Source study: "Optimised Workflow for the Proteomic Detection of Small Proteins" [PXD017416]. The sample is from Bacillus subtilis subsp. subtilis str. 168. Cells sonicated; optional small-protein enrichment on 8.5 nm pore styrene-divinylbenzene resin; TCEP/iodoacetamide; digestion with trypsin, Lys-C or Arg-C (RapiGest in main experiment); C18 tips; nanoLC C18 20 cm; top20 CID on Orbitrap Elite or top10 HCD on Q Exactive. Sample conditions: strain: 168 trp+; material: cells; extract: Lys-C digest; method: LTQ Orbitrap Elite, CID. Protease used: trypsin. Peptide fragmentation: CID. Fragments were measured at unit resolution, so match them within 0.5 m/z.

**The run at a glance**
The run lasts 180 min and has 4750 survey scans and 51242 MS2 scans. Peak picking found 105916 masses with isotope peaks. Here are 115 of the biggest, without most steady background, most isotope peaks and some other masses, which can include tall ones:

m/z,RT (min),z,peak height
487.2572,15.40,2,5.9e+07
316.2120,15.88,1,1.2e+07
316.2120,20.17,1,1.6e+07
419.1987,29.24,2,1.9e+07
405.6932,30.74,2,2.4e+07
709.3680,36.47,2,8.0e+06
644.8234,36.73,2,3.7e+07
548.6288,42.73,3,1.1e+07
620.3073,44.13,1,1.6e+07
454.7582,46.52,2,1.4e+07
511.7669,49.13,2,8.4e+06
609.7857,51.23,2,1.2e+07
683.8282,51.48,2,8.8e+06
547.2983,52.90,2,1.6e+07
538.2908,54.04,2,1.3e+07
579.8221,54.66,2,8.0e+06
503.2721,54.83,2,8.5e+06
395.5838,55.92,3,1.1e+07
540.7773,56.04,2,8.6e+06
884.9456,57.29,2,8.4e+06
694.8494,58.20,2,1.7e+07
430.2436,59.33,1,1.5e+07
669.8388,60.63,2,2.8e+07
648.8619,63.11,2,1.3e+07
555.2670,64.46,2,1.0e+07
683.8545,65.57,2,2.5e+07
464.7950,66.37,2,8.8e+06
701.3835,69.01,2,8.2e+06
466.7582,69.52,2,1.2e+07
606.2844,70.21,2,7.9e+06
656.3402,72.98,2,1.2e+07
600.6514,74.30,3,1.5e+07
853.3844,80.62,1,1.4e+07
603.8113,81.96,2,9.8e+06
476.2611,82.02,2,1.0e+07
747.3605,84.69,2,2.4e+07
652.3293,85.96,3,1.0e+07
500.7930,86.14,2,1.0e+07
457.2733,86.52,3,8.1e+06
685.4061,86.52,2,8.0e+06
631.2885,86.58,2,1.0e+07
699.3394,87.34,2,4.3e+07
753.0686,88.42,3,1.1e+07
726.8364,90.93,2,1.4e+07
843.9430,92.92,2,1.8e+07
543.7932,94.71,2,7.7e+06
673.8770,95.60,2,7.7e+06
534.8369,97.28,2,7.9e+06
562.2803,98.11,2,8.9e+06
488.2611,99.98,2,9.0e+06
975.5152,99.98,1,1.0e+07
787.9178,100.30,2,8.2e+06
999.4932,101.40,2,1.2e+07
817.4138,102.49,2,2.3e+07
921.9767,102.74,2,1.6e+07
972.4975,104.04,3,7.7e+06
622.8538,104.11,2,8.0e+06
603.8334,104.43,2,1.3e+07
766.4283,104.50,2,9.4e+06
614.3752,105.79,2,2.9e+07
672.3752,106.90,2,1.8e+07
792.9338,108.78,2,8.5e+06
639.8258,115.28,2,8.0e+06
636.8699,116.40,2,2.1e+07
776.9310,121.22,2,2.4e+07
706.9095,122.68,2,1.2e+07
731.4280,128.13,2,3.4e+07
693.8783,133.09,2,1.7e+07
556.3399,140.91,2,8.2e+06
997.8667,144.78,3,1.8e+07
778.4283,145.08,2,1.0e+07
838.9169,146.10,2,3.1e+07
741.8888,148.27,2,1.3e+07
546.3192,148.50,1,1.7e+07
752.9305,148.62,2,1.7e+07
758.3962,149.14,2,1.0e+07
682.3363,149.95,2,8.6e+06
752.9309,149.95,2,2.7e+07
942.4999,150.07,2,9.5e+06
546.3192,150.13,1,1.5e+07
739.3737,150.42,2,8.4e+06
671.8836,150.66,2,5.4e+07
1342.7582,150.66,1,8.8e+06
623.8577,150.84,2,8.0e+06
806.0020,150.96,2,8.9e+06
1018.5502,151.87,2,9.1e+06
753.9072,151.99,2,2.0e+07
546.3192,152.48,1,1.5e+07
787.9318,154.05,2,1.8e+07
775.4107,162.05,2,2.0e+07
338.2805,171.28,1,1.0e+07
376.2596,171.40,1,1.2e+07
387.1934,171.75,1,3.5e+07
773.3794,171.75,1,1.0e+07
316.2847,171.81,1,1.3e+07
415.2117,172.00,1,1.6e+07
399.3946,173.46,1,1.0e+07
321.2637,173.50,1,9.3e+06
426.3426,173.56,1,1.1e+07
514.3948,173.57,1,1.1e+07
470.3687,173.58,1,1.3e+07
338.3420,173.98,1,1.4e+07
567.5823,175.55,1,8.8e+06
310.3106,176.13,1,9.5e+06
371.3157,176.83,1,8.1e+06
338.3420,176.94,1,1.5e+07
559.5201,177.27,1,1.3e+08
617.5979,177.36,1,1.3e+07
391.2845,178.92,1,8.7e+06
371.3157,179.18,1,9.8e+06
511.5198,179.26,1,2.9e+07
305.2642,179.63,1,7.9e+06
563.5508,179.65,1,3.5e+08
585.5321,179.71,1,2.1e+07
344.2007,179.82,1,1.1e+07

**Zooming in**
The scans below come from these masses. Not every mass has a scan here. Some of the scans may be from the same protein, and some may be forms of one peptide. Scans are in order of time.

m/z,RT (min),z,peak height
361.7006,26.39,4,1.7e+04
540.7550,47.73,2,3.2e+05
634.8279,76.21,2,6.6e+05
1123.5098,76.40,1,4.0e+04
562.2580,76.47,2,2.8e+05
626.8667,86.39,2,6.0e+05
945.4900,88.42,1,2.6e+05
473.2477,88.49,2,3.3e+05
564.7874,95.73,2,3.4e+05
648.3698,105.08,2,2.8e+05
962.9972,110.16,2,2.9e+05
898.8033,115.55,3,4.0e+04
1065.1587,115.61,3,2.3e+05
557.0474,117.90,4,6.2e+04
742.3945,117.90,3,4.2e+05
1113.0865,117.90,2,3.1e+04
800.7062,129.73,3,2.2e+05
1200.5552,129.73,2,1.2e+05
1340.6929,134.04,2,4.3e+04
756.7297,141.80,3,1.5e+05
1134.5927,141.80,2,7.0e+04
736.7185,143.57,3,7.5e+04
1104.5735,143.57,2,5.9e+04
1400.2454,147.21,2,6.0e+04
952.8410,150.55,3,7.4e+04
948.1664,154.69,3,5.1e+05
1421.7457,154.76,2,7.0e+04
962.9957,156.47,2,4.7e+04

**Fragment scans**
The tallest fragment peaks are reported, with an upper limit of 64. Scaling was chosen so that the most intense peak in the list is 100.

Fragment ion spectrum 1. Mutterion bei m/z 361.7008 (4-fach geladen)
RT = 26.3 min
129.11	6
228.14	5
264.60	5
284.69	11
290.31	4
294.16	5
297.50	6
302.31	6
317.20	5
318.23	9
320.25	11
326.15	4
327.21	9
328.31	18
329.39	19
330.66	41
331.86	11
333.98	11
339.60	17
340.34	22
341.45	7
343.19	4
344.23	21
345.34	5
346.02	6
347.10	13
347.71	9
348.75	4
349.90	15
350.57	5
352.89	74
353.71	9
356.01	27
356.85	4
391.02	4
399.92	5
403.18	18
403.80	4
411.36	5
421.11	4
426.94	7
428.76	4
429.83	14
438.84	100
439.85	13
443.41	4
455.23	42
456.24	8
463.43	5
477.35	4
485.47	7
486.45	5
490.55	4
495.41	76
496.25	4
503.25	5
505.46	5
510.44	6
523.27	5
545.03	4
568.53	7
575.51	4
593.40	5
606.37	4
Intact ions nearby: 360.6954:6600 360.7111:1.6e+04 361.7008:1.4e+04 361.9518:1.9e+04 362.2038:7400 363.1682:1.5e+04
Interpreted peaks:
284.69: b5^2
320.25: b6^2
330.66: y8^3
356.01: b3
356.85: b3 M+1
403.18: y6^2
438.84: y7^2
455.23: b4
456.24: b4 M+1
495.41: y8^2
Peptide call: [Carbamyl]-RGVVIAYDSRHK
Match confidence: likely, 75%

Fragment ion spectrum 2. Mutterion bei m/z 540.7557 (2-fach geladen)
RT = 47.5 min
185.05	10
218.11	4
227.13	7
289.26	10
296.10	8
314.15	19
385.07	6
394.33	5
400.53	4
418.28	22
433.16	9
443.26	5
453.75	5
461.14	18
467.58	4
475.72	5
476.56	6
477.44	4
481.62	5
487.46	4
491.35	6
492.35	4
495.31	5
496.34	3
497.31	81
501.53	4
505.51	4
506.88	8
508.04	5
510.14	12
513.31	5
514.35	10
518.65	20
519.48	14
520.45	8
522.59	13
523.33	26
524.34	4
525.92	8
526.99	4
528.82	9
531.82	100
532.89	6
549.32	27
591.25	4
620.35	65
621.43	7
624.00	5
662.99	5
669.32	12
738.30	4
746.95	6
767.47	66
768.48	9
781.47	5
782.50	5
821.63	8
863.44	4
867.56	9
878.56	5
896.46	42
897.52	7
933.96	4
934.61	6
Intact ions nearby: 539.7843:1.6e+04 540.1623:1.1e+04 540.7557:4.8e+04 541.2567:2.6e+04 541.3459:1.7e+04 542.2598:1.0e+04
Interpreted peaks:
185.05: b2
218.11: y2
289.26: y3
296.10: b3-H2O
314.15: b3
418.28: y4
433.16: a4
443.26: b4-H2O
461.14: b4
497.31: y9^2
514.35: b5-H2O
531.82: precursor-H2O^2
549.32: y5
620.35: y6
621.43: y6 M+1
767.47: y7
768.48: y7 M+1
863.44: b8
896.46: y8
897.52: y8 M+1
Peptide call: SPEFAMEAAK
Match confidence: confident, 99%

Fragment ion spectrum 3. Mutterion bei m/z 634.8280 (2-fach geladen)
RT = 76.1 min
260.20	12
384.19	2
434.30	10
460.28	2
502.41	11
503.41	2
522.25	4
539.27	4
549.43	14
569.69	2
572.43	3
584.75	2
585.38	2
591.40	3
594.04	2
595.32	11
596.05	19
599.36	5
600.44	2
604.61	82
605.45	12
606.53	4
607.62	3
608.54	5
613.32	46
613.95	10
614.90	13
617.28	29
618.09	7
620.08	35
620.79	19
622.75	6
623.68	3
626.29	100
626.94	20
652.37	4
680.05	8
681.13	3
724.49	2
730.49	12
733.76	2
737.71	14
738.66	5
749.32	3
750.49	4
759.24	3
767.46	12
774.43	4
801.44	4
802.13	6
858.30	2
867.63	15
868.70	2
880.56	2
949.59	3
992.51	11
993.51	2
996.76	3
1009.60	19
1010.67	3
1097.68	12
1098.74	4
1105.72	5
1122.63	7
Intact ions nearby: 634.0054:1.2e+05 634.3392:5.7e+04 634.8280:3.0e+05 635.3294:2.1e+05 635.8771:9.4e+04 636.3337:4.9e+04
Interpreted peaks:
260.20: y2
384.19: b3-H2O
434.30: y7^2
502.41: y4
503.41: y4 M+1
522.25: b4-NH3
539.27: b4
549.43: y9^2
599.36: y5-H2O
617.28: y5
618.09: y5 M+1
626.29: precursor-H2O^2
652.37: b5
730.49: y6
749.32: b6-H2O
767.46: b6
867.63: y7
868.70: y7 M+1
880.56: b7
992.51: b8-NH3
993.51: b8-NH3 M+1
996.76: y8
1009.60: b8
1010.67: b8 M+1
1097.68: y9
1098.74: y9 M+1
1122.63: b9
Peptide call: [Carbamyl]-QTEHLDLELK
Match confidence: probable, 85%

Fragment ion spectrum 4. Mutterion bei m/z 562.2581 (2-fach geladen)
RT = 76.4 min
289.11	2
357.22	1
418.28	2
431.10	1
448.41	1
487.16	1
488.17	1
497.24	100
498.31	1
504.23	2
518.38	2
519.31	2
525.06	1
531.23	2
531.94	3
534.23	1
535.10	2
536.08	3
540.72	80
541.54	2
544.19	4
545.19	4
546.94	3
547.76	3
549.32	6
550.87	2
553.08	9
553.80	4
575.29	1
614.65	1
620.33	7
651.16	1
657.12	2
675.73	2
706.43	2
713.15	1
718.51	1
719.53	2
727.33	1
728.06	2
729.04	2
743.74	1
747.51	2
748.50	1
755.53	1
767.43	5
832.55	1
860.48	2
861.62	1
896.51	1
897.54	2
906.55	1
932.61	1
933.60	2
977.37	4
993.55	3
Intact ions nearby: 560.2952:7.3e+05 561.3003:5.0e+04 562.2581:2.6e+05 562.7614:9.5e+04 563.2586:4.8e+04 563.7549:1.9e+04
Against scan 2, this peptide measures about 43.00 Da heavier. Recurring here: scan 2's y4, y5, y6, y7 and y9^2.
Interpreted peaks:
418.28: y4
497.24: y9^2
531.23: y5-H2O
549.32: y5
553.08: precursor-H2O^2
620.33: y6
767.43: y7
977.37: b9
993.55: y9
Peptide call: [Carbamyl]-SPEFAMEAAK
Match confidence: probable, 85%

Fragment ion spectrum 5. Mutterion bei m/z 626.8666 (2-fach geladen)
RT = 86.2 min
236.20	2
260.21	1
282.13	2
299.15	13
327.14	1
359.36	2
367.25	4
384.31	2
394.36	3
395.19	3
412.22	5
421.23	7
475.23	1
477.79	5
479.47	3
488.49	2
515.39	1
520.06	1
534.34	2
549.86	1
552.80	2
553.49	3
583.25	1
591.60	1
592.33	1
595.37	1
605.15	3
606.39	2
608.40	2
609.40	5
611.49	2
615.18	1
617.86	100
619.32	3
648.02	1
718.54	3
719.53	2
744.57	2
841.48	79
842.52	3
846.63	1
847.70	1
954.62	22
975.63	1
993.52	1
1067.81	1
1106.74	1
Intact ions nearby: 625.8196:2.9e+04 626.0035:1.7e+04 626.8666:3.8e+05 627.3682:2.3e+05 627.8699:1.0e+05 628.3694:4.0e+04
Interpreted peaks:
260.21: y2
299.15: b3
384.31: a4
394.36: b4-H2O
412.22: b4
421.23: y8^2
477.79: y9^2
515.39: y5
617.86: precursor-H2O^2
841.48: y8
842.52: y8 M+1
954.62: y9
Peptide call: QGILPDNGVVLK
Match confidence: confident, 99%

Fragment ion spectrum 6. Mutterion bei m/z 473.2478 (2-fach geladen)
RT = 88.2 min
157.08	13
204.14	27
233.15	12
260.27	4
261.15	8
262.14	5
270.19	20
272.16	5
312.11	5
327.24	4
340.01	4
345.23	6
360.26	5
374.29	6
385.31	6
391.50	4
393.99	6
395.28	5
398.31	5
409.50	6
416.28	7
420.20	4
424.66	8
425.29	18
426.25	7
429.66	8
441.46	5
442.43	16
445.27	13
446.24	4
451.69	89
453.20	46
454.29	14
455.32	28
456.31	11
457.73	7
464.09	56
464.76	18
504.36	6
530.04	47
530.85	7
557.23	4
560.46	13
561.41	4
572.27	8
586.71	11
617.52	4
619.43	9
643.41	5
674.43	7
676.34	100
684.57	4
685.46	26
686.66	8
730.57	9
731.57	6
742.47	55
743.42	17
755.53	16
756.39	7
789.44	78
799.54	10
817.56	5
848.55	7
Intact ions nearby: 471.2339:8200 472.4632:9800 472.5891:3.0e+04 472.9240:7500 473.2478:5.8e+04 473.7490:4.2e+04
Interpreted peaks:
157.08: b1
262.14: y2
270.19: b2
327.24: b3
395.28: y7^2
456.31: b4
464.09: precursor-H2O^2
619.43: y5
676.34: y6
789.44: y7
799.54: b7
Peptide call: [Carbamyl]-IIGEDIDK
Match confidence: probable, 85%

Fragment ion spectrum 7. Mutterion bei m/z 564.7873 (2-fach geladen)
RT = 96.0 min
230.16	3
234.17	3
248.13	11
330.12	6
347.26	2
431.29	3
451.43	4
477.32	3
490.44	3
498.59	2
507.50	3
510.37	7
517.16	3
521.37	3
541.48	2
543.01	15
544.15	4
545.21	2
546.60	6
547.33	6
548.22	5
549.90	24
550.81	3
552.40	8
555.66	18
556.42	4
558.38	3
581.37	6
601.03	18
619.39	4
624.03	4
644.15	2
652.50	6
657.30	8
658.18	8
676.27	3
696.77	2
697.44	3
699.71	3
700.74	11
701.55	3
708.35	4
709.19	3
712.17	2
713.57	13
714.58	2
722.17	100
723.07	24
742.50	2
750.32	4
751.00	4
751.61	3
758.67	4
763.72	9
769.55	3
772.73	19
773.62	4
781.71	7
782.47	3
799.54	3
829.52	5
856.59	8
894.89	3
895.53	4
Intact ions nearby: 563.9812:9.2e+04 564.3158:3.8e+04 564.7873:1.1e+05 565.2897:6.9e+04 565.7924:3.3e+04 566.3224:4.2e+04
Interpreted peaks:
234.17: y2
347.26: y3
477.32: b5
510.37: y4
555.66: precursor-H2O^2
581.37: y5
619.39: b7
652.50: y6
799.54: y7
856.59: y8
895.53: b9
Peptide call: [Carbamyl]-ASAGFAAYISK
Match confidence: probable, 90%

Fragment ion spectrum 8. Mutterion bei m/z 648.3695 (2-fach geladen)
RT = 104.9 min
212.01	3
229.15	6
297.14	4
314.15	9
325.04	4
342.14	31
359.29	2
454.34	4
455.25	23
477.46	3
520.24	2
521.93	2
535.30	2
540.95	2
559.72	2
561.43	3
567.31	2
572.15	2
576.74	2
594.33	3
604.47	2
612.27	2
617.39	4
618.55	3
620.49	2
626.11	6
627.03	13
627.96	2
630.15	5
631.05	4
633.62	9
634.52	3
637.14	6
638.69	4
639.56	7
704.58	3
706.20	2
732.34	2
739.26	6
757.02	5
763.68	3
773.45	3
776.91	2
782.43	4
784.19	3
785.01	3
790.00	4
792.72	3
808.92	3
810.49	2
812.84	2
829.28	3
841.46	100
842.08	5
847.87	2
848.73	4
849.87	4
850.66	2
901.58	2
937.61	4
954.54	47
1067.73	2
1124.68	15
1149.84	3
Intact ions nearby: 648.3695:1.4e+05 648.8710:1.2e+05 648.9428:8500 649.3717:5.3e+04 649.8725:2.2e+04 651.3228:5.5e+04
Compared with scan 5, the neutral mass is about 43.01 Da heavier. The peaks in common include that scan's y8 and y9. Moved by the same mass: that scan's b3 to 342.14, b4 to 455.25.
Interpreted peaks:
212.01: b2-NH3
229.15: b2
314.15: a3
325.04: b3-NH3
342.14: b3
359.29: y3
455.25: b4
535.30: b5-NH3
841.46: y8
954.54: y9
1067.73: y10
1124.68: y11
Peptide call: [Carbamyl]-QGILPDNGVVLK
Match confidence: probable, 90%

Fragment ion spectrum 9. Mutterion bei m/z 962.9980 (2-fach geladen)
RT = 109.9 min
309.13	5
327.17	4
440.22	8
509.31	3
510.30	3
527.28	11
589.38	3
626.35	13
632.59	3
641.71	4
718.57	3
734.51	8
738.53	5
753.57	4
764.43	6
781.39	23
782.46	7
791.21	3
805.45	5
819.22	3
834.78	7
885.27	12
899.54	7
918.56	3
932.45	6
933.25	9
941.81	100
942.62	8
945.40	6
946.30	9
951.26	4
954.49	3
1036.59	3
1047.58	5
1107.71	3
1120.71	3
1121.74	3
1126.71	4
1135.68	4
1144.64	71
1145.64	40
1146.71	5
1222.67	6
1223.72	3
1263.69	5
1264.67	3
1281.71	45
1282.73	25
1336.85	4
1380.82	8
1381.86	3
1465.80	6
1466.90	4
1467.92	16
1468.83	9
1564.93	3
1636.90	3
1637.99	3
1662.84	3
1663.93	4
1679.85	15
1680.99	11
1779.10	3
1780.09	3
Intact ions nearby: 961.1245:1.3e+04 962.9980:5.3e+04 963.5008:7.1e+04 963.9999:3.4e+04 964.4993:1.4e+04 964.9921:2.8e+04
Interpreted peaks:
327.17: b3-H2O
527.28: b5-H2O
589.38: y5
626.35: b6-H2O
718.57: y6
734.51: y13^2
753.57: a7
764.43: b7-NH3
781.39: b7
782.46: b7 M+1
791.21: y14^2
805.45: y7
885.27: y16^2
918.56: y8
1047.58: y9
1120.71: b10
1126.71: y10-H2O
1144.64: y10
1145.64: y10 M+1
1263.69: y11-H2O
1281.71: y11
1282.73: y11 M+1
1336.85: b12
1380.82: y12
1381.86: y12 M+1
1465.80: b13
1466.90: b13 M+1
1467.92: y13
1468.83: y13 M+1
1564.93: b14
1662.84: b15-NH3
1679.85: b15
1680.99: b15 M+1
1779.10: b16
1780.09: b16 M+1
Peptide call: [Carbamyl]-LTSISVHPELSEEVDVK
Match confidence: probable, 85%

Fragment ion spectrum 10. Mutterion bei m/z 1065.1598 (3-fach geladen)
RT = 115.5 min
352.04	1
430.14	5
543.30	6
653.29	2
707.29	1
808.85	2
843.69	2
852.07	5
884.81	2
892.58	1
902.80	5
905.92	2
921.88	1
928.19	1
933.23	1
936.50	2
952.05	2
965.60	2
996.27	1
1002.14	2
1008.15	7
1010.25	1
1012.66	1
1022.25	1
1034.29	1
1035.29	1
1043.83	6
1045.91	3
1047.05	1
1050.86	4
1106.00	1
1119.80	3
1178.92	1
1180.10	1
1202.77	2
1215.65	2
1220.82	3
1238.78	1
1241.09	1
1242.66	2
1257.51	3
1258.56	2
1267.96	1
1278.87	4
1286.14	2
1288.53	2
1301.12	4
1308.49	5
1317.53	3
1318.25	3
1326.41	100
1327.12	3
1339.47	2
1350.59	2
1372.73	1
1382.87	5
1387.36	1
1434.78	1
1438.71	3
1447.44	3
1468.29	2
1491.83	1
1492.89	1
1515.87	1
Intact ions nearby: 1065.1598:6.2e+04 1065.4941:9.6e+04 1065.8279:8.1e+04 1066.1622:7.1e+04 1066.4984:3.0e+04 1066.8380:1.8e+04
Interpreted peaks:
430.14: b3
543.30: b4
902.80: y16^2
952.05: y17^2
1045.91: y19^2
1119.80: y20^2
1326.41: y24^2
1350.59: b24^2
1382.87: y25^2
1447.44: y26^2
Peptide call: [Carbamyl]-EQELPDSNFSTVTSPNPEEHAAFEYAIK
Match confidence: unlikely, 35%

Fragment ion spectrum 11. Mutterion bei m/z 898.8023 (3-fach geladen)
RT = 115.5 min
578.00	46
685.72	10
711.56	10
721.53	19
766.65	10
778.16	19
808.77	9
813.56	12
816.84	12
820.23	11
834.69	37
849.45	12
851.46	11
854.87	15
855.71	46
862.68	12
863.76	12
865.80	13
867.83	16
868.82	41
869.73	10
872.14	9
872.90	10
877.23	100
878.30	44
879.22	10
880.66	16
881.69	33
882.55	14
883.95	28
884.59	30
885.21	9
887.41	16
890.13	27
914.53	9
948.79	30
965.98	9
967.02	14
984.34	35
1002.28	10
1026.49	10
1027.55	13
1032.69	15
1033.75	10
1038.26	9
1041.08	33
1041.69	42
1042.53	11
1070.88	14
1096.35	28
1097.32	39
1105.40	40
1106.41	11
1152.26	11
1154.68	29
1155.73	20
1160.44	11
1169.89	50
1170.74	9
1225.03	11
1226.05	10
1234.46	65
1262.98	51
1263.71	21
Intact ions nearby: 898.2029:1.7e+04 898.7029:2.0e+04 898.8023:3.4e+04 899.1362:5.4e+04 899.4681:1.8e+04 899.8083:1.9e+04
Interpreted peaks:
578.00: y11^2
721.53: y14^2
778.16: y15^2
834.69: y16^2
877.23: b16^2
914.53: b8
948.79: y18^2
984.34: y19^2
1027.55: b9
1041.08: y20^2
1105.40: y21^2
1154.68: y11
1155.73: y11 M+1
1169.89: y22^2
1234.46: y23^2
1262.98: y24^2
Peptide call: [Carbamidomethyl]-LGEEQNADILIATDPDADRLGIAVK
Match confidence: possible, 55%
Not ruled out: LGE[Carbamidomethyl]EQNADILIATDPDADRLGIAVK, unlikely, 10%
The peaks do not settle the modification site.

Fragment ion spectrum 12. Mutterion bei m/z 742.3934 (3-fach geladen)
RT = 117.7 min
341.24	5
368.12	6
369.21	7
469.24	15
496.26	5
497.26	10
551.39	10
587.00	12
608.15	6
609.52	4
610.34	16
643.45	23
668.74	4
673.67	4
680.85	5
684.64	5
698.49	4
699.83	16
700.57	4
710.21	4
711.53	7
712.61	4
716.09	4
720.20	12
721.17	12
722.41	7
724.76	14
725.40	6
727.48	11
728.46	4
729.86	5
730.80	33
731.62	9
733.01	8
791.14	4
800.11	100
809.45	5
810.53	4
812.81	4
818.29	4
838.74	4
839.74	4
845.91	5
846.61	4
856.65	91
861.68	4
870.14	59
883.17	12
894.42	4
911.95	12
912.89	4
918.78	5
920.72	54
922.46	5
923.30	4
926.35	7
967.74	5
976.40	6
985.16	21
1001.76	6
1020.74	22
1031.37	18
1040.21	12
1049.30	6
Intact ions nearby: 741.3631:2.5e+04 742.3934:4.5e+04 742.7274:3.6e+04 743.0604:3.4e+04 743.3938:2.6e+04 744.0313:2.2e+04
Interpreted peaks:
368.12: b4-H2O
469.24: y4
496.26: b5-H2O
497.26: b5-NH3
551.39: y9^2
587.00: y10^2
610.34: b6-NH3
643.45: y11^2
699.83: y12^2 or y19^3
800.11: y14^2
809.45: b8-H2O
856.65: y15^2
870.14: b16-H2O^2
920.72: y16^2
922.46: b9-H2O
985.16: y17^2
1020.74: y18^2
1040.21: b19^2 or y19-H2O^2
1049.30: y19^2
Peptide call: QGAEQIEAILASFRQNPPQK
Match confidence: confident, 99%

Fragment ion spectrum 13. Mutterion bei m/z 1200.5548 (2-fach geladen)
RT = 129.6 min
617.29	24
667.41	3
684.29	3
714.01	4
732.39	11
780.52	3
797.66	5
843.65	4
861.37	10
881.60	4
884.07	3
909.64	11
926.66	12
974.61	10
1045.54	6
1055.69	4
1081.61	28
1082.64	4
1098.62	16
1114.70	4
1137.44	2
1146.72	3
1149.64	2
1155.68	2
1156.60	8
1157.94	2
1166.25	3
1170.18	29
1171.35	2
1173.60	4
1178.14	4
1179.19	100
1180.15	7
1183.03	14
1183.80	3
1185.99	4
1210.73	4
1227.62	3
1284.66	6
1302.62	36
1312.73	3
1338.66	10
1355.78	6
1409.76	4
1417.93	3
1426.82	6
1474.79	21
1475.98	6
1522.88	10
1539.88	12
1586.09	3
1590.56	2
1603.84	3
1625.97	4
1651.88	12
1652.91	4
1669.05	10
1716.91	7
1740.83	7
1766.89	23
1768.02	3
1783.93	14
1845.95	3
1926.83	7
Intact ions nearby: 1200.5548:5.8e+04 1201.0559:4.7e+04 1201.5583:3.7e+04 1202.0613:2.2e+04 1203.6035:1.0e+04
Interpreted peaks:
617.29: y4
667.41: b5-NH3
684.29: b5
732.39: y5
780.52: b6-NH3
797.66: b6
861.37: y6
909.64: b7-NH3
926.66: b7
974.61: y7
1045.54: y8
1081.61: b9-NH3
1082.64: b9-NH3 M+1
1098.62: b9
1114.70: y18^2
1155.68: y9-H2O
1156.60: y9-NH3
1173.60: y9
1210.73: b10-NH3
1227.62: b10
1284.66: y10-H2O
1302.62: y10
1338.66: b11-NH3
1355.78: b11
1409.76: b12-NH3
1426.82: b12
1474.79: y12
1475.98: y12 M+1
1522.88: b13-NH3
1539.88: b13
1603.84: y13
1651.88: b14-NH3
1652.91: b14-NH3 M+1
1669.05: b14
1716.91: y14
1766.89: b15-NH3
1768.02: b15-NH3 M+1
1783.93: b15
1845.95: y15
1926.83: b16-NH3
Peptide call: [Carbamyl]-ERLIELEGDEQALEDC[Carbamidomethyl]FYK
Match confidence: probable, 85%

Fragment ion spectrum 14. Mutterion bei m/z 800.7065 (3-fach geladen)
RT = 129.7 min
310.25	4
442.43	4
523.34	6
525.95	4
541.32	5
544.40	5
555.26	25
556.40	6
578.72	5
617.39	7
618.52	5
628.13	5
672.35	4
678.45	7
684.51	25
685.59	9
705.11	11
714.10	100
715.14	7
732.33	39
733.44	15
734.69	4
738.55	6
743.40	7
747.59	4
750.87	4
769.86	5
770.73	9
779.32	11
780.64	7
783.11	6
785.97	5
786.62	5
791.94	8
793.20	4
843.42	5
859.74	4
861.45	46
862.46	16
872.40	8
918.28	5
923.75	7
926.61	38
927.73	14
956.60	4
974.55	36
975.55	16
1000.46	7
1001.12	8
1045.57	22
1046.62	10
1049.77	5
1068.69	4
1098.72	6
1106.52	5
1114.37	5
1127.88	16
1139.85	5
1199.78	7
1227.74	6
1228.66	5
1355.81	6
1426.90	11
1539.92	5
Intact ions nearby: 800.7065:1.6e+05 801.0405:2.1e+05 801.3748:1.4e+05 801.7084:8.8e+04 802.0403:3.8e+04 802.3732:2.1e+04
The same neutral mass as scan 13, in a different charge state and at about the same time. The peaks in common include scan 13's b11, b12, b13, y4, y5, y6, y7 and y8.
Interpreted peaks:
310.25: y2
442.43: b3
523.34: y8^2
617.39: y4
678.45: b11^2
684.51: b5
685.59: b5 M+1
705.11: b12-H2O^2
714.10: b12^2
732.33: y5
733.44: y5 M+1
770.73: b13^2
843.42: y6-H2O
861.45: y6
862.46: y6 M+1
923.75: y15^2
926.61: b7
927.73: b7 M+1
956.60: y7-H2O
974.55: y7
975.55: y7 M+1
1045.57: y8
1046.62: y8 M+1
1098.72: b9
1127.88: b18^2
1227.74: b10
1228.66: b10 M+1
1355.81: b11
1426.90: b12
1539.92: b13
Peptide call: [Carbamyl]-ERLIELEGDEQALEDC[Carbamidomethyl]FYK
Match confidence: likely, 80%

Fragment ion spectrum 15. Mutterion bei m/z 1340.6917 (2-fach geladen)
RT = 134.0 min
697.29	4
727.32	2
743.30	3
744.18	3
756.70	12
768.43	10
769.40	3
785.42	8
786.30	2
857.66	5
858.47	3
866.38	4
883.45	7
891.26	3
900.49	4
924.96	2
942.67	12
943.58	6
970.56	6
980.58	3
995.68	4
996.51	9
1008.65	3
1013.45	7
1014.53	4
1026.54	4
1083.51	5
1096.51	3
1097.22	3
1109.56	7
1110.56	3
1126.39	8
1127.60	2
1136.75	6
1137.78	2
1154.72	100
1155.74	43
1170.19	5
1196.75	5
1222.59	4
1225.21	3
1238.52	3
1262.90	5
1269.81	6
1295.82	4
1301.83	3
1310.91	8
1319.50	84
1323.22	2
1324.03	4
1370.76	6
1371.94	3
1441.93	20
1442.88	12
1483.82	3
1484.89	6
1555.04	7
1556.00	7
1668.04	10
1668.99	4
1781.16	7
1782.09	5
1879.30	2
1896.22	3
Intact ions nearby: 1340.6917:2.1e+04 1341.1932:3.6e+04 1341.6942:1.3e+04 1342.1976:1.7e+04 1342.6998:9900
Interpreted peaks:
697.29: b6-NH3
756.70: y7
768.43: b7-NH3
769.40: b7-NH3 M+1
785.42: b7
786.30: b7 M+1
883.45: b8-NH3
891.26: y17^2
900.49: b8
942.67: y9
943.58: y9 M+1
995.68: b9-H2O
996.51: b9-NH3
1013.45: b9
1014.53: b9 M+1
1109.56: b10-NH3
1110.56: b10-NH3 M+1
1136.75: y11-H2O
1154.72: y11
1155.74: y11 M+1
1222.59: b11-NH3
1262.90: y24^2
1269.81: y12
1310.91: b12
1370.76: y13
1371.94: y13 M+1
1441.93: y14
1442.88: y14 M+1
1555.04: y15
1556.00: y15 M+1
1668.04: y16
1668.99: y16 M+1
1781.16: y17
1782.09: y17 M+1
1896.22: y18
Peptide call: [Carbamyl]-LGEEQNADILIATDPDADRLGIAVK
Match confidence: possible, 50%

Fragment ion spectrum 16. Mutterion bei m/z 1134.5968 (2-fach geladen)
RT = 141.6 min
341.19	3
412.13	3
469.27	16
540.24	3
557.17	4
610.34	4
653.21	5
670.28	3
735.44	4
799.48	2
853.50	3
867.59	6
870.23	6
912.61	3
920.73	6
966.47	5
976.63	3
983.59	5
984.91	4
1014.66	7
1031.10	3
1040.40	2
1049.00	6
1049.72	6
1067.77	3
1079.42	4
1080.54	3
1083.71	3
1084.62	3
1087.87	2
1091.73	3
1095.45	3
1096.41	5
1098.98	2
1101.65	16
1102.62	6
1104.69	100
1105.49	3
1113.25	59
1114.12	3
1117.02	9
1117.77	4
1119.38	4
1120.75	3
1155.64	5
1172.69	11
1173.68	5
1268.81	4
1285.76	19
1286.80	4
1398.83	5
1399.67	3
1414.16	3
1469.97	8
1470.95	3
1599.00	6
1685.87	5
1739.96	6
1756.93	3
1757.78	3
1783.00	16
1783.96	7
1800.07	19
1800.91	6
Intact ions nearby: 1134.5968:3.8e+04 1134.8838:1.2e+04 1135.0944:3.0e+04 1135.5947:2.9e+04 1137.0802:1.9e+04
Interpreted peaks:
412.13: b4-NH3
469.27: y4
540.24: b5-NH3
557.17: b5
653.21: b6-NH3
670.28: b6
735.44: y13^2
799.48: b7
853.50: b8-NH3
867.59: y7
920.73: y16^2
966.47: b9-NH3
983.59: b9
1014.66: y8
1083.71: y9-H2O
1084.62: y9-NH3
1101.65: y9
1102.62: y9 M+1
1155.64: y10-NH3
1172.69: y10
1173.68: y10 M+1
1268.81: y11-NH3
1285.76: y11
1286.80: y11 M+1
1398.83: y12
1399.67: y12 M+1
1469.97: y13
1470.95: y13 M+1
1599.00: y14
1685.87: b15
1783.00: b16-NH3
1783.96: b16-NH3 M+1
1800.07: b16
1800.91: b16 M+1
Peptide call: [Carbamyl]-QGAEQIEAILASFRQNPPQK
Match confidence: likely, 80%

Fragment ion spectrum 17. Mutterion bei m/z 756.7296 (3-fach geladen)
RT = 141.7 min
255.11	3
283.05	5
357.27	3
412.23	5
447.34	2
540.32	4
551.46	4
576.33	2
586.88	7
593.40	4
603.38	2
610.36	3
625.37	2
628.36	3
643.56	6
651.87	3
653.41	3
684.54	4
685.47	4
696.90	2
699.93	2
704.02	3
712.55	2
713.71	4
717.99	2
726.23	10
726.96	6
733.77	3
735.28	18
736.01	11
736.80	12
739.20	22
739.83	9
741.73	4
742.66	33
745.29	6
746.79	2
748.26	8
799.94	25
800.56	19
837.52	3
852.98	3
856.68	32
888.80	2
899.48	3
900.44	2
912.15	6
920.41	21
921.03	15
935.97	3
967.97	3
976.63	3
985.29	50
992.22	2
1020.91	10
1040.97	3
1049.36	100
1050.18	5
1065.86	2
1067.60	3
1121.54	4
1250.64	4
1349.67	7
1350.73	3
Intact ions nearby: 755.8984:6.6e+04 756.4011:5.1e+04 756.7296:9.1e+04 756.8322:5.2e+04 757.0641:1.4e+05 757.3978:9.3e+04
Compared with scan 12, the neutral mass is about 43.01 Da heavier. Shared peaks include scan 12's y10^2, y11^2, y14^2, y15^2, y16^2, y17^2, y18^2 and y19^2.
Interpreted peaks:
283.05: b3-NH3
412.23: b4-NH3
586.88: y10^2
643.56: y11^2
735.28: y13^2
799.94: y14^2
856.68: y15^2
920.41: y16^2
985.29: y17^2
1020.91: y18^2
1049.36: y19^2
Peptide call: [Carbamyl]-QGAEQIEAILASFRQNPPQK
Match confidence: possible, 55%

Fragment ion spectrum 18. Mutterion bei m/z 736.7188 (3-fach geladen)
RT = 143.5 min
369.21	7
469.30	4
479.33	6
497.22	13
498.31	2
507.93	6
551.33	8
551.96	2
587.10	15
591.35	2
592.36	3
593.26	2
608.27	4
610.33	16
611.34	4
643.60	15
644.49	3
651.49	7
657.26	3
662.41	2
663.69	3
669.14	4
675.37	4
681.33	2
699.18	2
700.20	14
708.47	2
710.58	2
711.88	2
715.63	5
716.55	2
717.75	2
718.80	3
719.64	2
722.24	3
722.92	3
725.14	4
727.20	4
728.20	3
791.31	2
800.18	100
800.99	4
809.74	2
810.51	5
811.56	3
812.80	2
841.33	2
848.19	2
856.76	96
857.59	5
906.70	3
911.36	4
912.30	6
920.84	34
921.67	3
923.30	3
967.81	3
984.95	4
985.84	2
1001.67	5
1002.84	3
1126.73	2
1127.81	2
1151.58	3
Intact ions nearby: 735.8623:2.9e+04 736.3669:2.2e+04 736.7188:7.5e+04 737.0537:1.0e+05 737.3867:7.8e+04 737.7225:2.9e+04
Against scan 12, the neutral mass is about 17.02 Da lighter. Recurring here: scan 12's y4, y9^2, y10^2, y11^2, y14^2, y15^2 and y16^2.
Interpreted peaks:
369.21: b4
469.30: y4
479.33: b5-H2O
497.22: b5
498.31: b5 M+1
551.33: y9^2
587.10: y10^2
592.36: b6-H2O
610.33: b6
611.34: b6 M+1
643.60: y11^2
700.20: y12^2
800.18: y14^2
810.51: b8
811.56: b8 M+1
856.76: y15^2
920.84: y16^2
Peptide call: [Gln->pyro-Glu]-QGAEQIEAILASFRQNPPQK
Match confidence: confident, 99%

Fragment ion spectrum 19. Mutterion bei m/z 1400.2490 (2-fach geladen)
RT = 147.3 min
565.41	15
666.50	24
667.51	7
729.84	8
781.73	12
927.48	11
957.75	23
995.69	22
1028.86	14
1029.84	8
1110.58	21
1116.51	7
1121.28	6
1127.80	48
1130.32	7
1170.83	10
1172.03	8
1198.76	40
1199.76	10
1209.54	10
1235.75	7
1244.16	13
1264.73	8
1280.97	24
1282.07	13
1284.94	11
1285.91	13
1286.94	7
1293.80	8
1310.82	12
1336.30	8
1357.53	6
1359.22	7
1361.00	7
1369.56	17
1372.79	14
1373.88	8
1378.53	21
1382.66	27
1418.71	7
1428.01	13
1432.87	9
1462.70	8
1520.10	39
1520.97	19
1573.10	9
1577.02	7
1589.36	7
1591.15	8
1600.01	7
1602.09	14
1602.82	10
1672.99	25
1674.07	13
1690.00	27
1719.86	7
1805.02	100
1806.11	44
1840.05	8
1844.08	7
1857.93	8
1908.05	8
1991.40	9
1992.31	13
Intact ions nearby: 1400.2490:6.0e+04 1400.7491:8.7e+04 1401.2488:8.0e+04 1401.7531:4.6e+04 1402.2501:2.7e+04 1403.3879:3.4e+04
Interpreted peaks:
565.41: y5
666.50: y6
667.51: y6 M+1
781.73: y7
957.75: b9
995.69: y9
1028.86: b10 or y20^2
1110.58: y10
1127.80: b11
1170.83: a12
1198.76: b12
1199.76: b12 M+1
1280.97: y12
1282.07: y12 M+1
1285.91: b13
1286.94: b13 M+1
1372.79: b14
1373.88: b14 M+1
1428.01: y13
1520.10: b15
1520.97: b15 M+1
1577.02: b16
1602.09: y15
1672.99: y16
1674.07: y16 M+1
1690.00: b17
1805.02: b18
1806.11: b18 M+1
Peptide call: TIVTSEIGRAVASSFGLDTIDTLTGFK
Match confidence: confident, 99%

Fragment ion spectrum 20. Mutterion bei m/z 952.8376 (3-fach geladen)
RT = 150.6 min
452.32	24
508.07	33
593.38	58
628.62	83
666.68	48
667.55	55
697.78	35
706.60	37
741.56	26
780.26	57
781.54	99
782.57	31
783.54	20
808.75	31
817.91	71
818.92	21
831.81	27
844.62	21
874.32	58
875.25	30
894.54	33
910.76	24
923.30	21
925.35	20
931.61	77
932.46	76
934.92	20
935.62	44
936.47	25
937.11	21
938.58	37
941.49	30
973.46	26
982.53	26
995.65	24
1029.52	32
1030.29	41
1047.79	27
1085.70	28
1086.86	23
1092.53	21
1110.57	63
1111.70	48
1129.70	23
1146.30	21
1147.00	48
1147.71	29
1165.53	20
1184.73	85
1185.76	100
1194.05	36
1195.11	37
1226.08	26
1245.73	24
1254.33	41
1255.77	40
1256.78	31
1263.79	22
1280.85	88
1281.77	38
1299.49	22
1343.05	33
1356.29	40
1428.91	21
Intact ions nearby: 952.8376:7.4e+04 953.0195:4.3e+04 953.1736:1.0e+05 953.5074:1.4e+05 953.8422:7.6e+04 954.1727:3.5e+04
Interpreted peaks:
452.32: y4
508.07: b9^2
628.62: b12^2
666.68: y6
781.54: y7
782.57: y7 M+1
817.91: b16^2
874.32: b17^2
894.54: y8
931.61: b18^2
995.65: y9
1085.70: b10
1086.86: b10 M+1
1110.57: y10
1111.70: y10 M+1
1147.00: b22^2
1184.73: b11
1255.77: b12
1256.78: b12 M+1
1263.79: y12-NH3
1280.85: y12
1281.77: y12 M+1
Peptide call: [Carbamidomethyl]-TIVTSEIGRAVASSFGLDTIDTLTGFK
Match confidence: unlikely, 30%
Not ruled out: TIVTSE[Carbamidomethyl]IGRAVASSFGLDTIDTLTGFK, unlikely, 5%
The peaks do not settle the modification site.

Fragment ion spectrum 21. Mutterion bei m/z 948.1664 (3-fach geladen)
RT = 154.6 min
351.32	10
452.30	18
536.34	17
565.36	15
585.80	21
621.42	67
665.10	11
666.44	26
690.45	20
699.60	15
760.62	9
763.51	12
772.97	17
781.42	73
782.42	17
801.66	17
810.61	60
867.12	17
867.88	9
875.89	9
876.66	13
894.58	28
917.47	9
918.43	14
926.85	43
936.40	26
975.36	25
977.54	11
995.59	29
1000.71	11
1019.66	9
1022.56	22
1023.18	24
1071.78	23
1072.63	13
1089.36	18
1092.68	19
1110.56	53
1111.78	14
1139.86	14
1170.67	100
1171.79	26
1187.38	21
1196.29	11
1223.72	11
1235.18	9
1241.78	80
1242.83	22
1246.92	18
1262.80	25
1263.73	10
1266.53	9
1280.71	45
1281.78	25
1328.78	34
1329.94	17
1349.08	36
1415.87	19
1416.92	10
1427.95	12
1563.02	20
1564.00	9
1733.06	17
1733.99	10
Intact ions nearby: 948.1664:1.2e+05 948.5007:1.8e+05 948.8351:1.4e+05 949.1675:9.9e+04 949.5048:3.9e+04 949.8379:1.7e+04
Interpreted peaks:
351.32: y3
452.30: y4
536.34: b10^2
565.36: y5
585.80: b11^2
621.42: b12^2
665.10: b13^2
666.44: y6
699.60: b14-H2O^2
763.51: y7-H2O
772.97: b15-H2O^2
781.42: y7
782.42: y7 M+1
801.66: y15^2 or b16-H2O^2
810.61: b16^2
867.12: b17^2
894.58: y8
975.36: b19^2
977.54: y9-H2O
995.59: y9
1019.66: y20-H2O^2
1022.56: b20-H2O^2
1071.78: b10
1072.63: b10 M+1
1089.36: b21^2
1092.68: y10-H2O
1110.56: y10
1139.86: b22^2
1170.67: b11
1171.79: b11 M+1
1187.38: b23-H2O^2
1196.29: b23^2
1223.72: y11
1241.78: b12
1242.83: b12 M+1
1246.92: b24^2
1262.80: y12-H2O
1280.71: y12
1281.78: y12 M+1
1328.78: b13
1329.94: b13 M+1
1349.08: b26^2
1415.87: b14
1416.92: b14 M+1
1733.06: b17
1733.99: b17 M+1
Peptide call: [Carbamyl]-TIVTSEIGRAVASSFGLDTIDTLTGFK
Match confidence: possible, 45%

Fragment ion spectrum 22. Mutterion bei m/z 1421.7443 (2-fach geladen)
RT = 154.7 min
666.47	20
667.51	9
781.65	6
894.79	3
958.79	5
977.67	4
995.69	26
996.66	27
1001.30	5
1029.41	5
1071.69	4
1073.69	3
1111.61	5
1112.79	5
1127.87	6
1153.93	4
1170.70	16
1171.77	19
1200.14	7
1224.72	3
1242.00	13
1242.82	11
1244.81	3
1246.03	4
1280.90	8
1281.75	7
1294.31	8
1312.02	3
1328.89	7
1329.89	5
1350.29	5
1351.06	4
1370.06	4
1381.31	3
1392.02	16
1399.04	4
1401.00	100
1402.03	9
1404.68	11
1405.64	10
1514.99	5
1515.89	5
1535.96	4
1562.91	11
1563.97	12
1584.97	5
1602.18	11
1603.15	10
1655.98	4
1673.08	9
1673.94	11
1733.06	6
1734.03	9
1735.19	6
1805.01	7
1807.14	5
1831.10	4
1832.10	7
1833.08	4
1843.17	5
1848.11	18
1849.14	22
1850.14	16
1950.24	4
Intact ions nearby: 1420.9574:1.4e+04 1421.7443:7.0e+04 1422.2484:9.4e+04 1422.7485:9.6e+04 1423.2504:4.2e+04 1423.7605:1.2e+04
Interpreted peaks:
666.47: y6
667.51: y6 M+1
781.65: y7
894.79: y8
977.67: y9-H2O
995.69: y9
1071.69: b10
1153.93: b11-NH3
1170.70: b11
1224.72: b12-NH3
1242.00: b12
1242.82: b12 M+1
1280.90: y12
1281.75: y12 M+1
1312.02: b13-NH3
1328.89: b13
1329.89: b13 M+1
1399.04: b14-NH3
1514.99: y14
1515.89: y14 M+1
1562.91: b15
1563.97: b15 M+1
1584.97: y15-NH3
1602.18: y15 or b16-H2O
1655.98: y16-NH3
1673.08: y16
1673.94: y16 M+1
1733.06: b17
1831.10: b18-NH3
1843.17: y18
1848.11: b18
1849.14: b18 M+1
Peptide call: [Carbamyl]-TIVTSEIGRAVASSFGLDTIDTLTGFK
Match confidence: unlikely, 35%

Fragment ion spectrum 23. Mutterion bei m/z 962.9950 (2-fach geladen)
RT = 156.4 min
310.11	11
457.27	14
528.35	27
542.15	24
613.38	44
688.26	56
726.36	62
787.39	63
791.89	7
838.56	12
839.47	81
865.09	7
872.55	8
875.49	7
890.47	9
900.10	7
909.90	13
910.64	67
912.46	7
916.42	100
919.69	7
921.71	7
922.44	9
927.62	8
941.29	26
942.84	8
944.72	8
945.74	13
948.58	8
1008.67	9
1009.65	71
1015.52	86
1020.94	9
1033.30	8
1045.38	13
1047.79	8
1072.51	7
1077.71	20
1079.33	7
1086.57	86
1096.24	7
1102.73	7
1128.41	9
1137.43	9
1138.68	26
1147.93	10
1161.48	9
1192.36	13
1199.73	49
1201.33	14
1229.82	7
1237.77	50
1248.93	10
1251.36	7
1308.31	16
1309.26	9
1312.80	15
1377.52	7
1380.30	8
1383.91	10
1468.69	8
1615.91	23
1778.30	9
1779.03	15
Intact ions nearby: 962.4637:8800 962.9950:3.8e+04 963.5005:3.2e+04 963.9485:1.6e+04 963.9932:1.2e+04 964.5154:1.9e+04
Interpreted peaks:
310.11: y2
457.27: y3
528.35: y4
613.38: b6
688.26: y5
726.36: b7
787.39: y6
791.89: y14^2
839.47: b8
910.64: b9
916.42: y7
1009.65: b10
1015.52: y8
1086.57: y9
1138.68: b11
1199.73: y10
1237.77: b12
1312.80: y11
1383.91: y12
1468.69: b14
1615.91: b15
1779.03: b16
Peptide call: [Carbamyl]-DAIQAALLAVEVC[Carbamidomethyl]AFYK
Match confidence: probable, 90%

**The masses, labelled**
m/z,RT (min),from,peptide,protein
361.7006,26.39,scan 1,[Carbamyl]-RGVVIAYDSRHK (uncertain),"pgcA, if the peptide is right"
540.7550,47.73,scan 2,SPEFAMEAAK,pgcA
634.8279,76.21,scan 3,[Carbamyl]-QTEHLDLELK,pgcA
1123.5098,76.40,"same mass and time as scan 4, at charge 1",[Carbamyl]-SPEFAMEAAK,pgcA
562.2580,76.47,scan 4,[Carbamyl]-SPEFAMEAAK,pgcA
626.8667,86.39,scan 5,QGILPDNGVVLK,pgcA
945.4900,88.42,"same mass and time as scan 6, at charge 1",[Carbamyl]-IIGEDIDK,pgcA
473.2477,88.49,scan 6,[Carbamyl]-IIGEDIDK,pgcA
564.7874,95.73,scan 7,[Carbamyl]-ASAGFAAYISK,pgcA
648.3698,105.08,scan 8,[Carbamyl]-QGILPDNGVVLK,pgcA
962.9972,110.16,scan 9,[Carbamyl]-LTSISVHPELSEEVDVK,pgcA
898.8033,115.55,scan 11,[Carbamidomethyl]-LGEEQNADILIATDPDADRLGIAVK (uncertain),"pgcA, if the peptide is right"
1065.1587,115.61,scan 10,[Carbamyl]-EQELPDSNFSTVTSPNPEEHAAFEYAIK (only a guess),"pgcA, if the peptide is right"
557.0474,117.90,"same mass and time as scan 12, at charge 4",QGAEQIEAILASFRQNPPQK,pgcA
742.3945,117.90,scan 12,QGAEQIEAILASFRQNPPQK,pgcA
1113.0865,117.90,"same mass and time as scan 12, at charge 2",QGAEQIEAILASFRQNPPQK,pgcA
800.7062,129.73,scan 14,[Carbamyl]-ERLIELEGDEQALEDC[Carbamidomethyl]FYK (uncertain),"pgcA, if the peptide is right"
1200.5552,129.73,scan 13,[Carbamyl]-ERLIELEGDEQALEDC[Carbamidomethyl]FYK,pgcA
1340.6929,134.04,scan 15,[Carbamyl]-LGEEQNADILIATDPDADRLGIAVK (uncertain),"pgcA, if the peptide is right"
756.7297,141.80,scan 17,[Carbamyl]-QGAEQIEAILASFRQNPPQK (uncertain),"pgcA, if the peptide is right"
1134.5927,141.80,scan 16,[Carbamyl]-QGAEQIEAILASFRQNPPQK (uncertain),"pgcA, if the peptide is right"
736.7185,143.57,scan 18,[Gln->pyro-Glu]-QGAEQIEAILASFRQNPPQK,pgcA
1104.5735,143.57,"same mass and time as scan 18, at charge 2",[Gln->pyro-Glu]-QGAEQIEAILASFRQNPPQK,pgcA
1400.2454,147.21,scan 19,TIVTSEIGRAVASSFGLDTIDTLTGFK,pgcA
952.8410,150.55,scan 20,[Carbamidomethyl]-TIVTSEIGRAVASSFGLDTIDTLTGFK (only a guess),"pgcA, if the peptide is right"
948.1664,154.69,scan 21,[Carbamyl]-TIVTSEIGRAVASSFGLDTIDTLTGFK (only a guess),"pgcA, if the peptide is right"
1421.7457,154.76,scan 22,[Carbamyl]-TIVTSEIGRAVASSFGLDTIDTLTGFK (only a guess),"pgcA, if the peptide is right"
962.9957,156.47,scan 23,[Carbamyl]-DAIQAALLAVEVC[Carbamidomethyl]AFYK,pgcA

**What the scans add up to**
- Scans 2, 3, 4, 5, 6, 7, 8, 9, 12, 13, 18, 19 and 23: 10 peptides of Phosphoglucomutase (pgcA, P18159). These scans cover residues 12-40, 68-78, 98-107, 202-209, 215-231, 343-381, 418-434 and 467-486 of its 581 residues. Scans 1, 10, 11, 14, 15, 16, 17, 20, 21 and 22 may belong here too.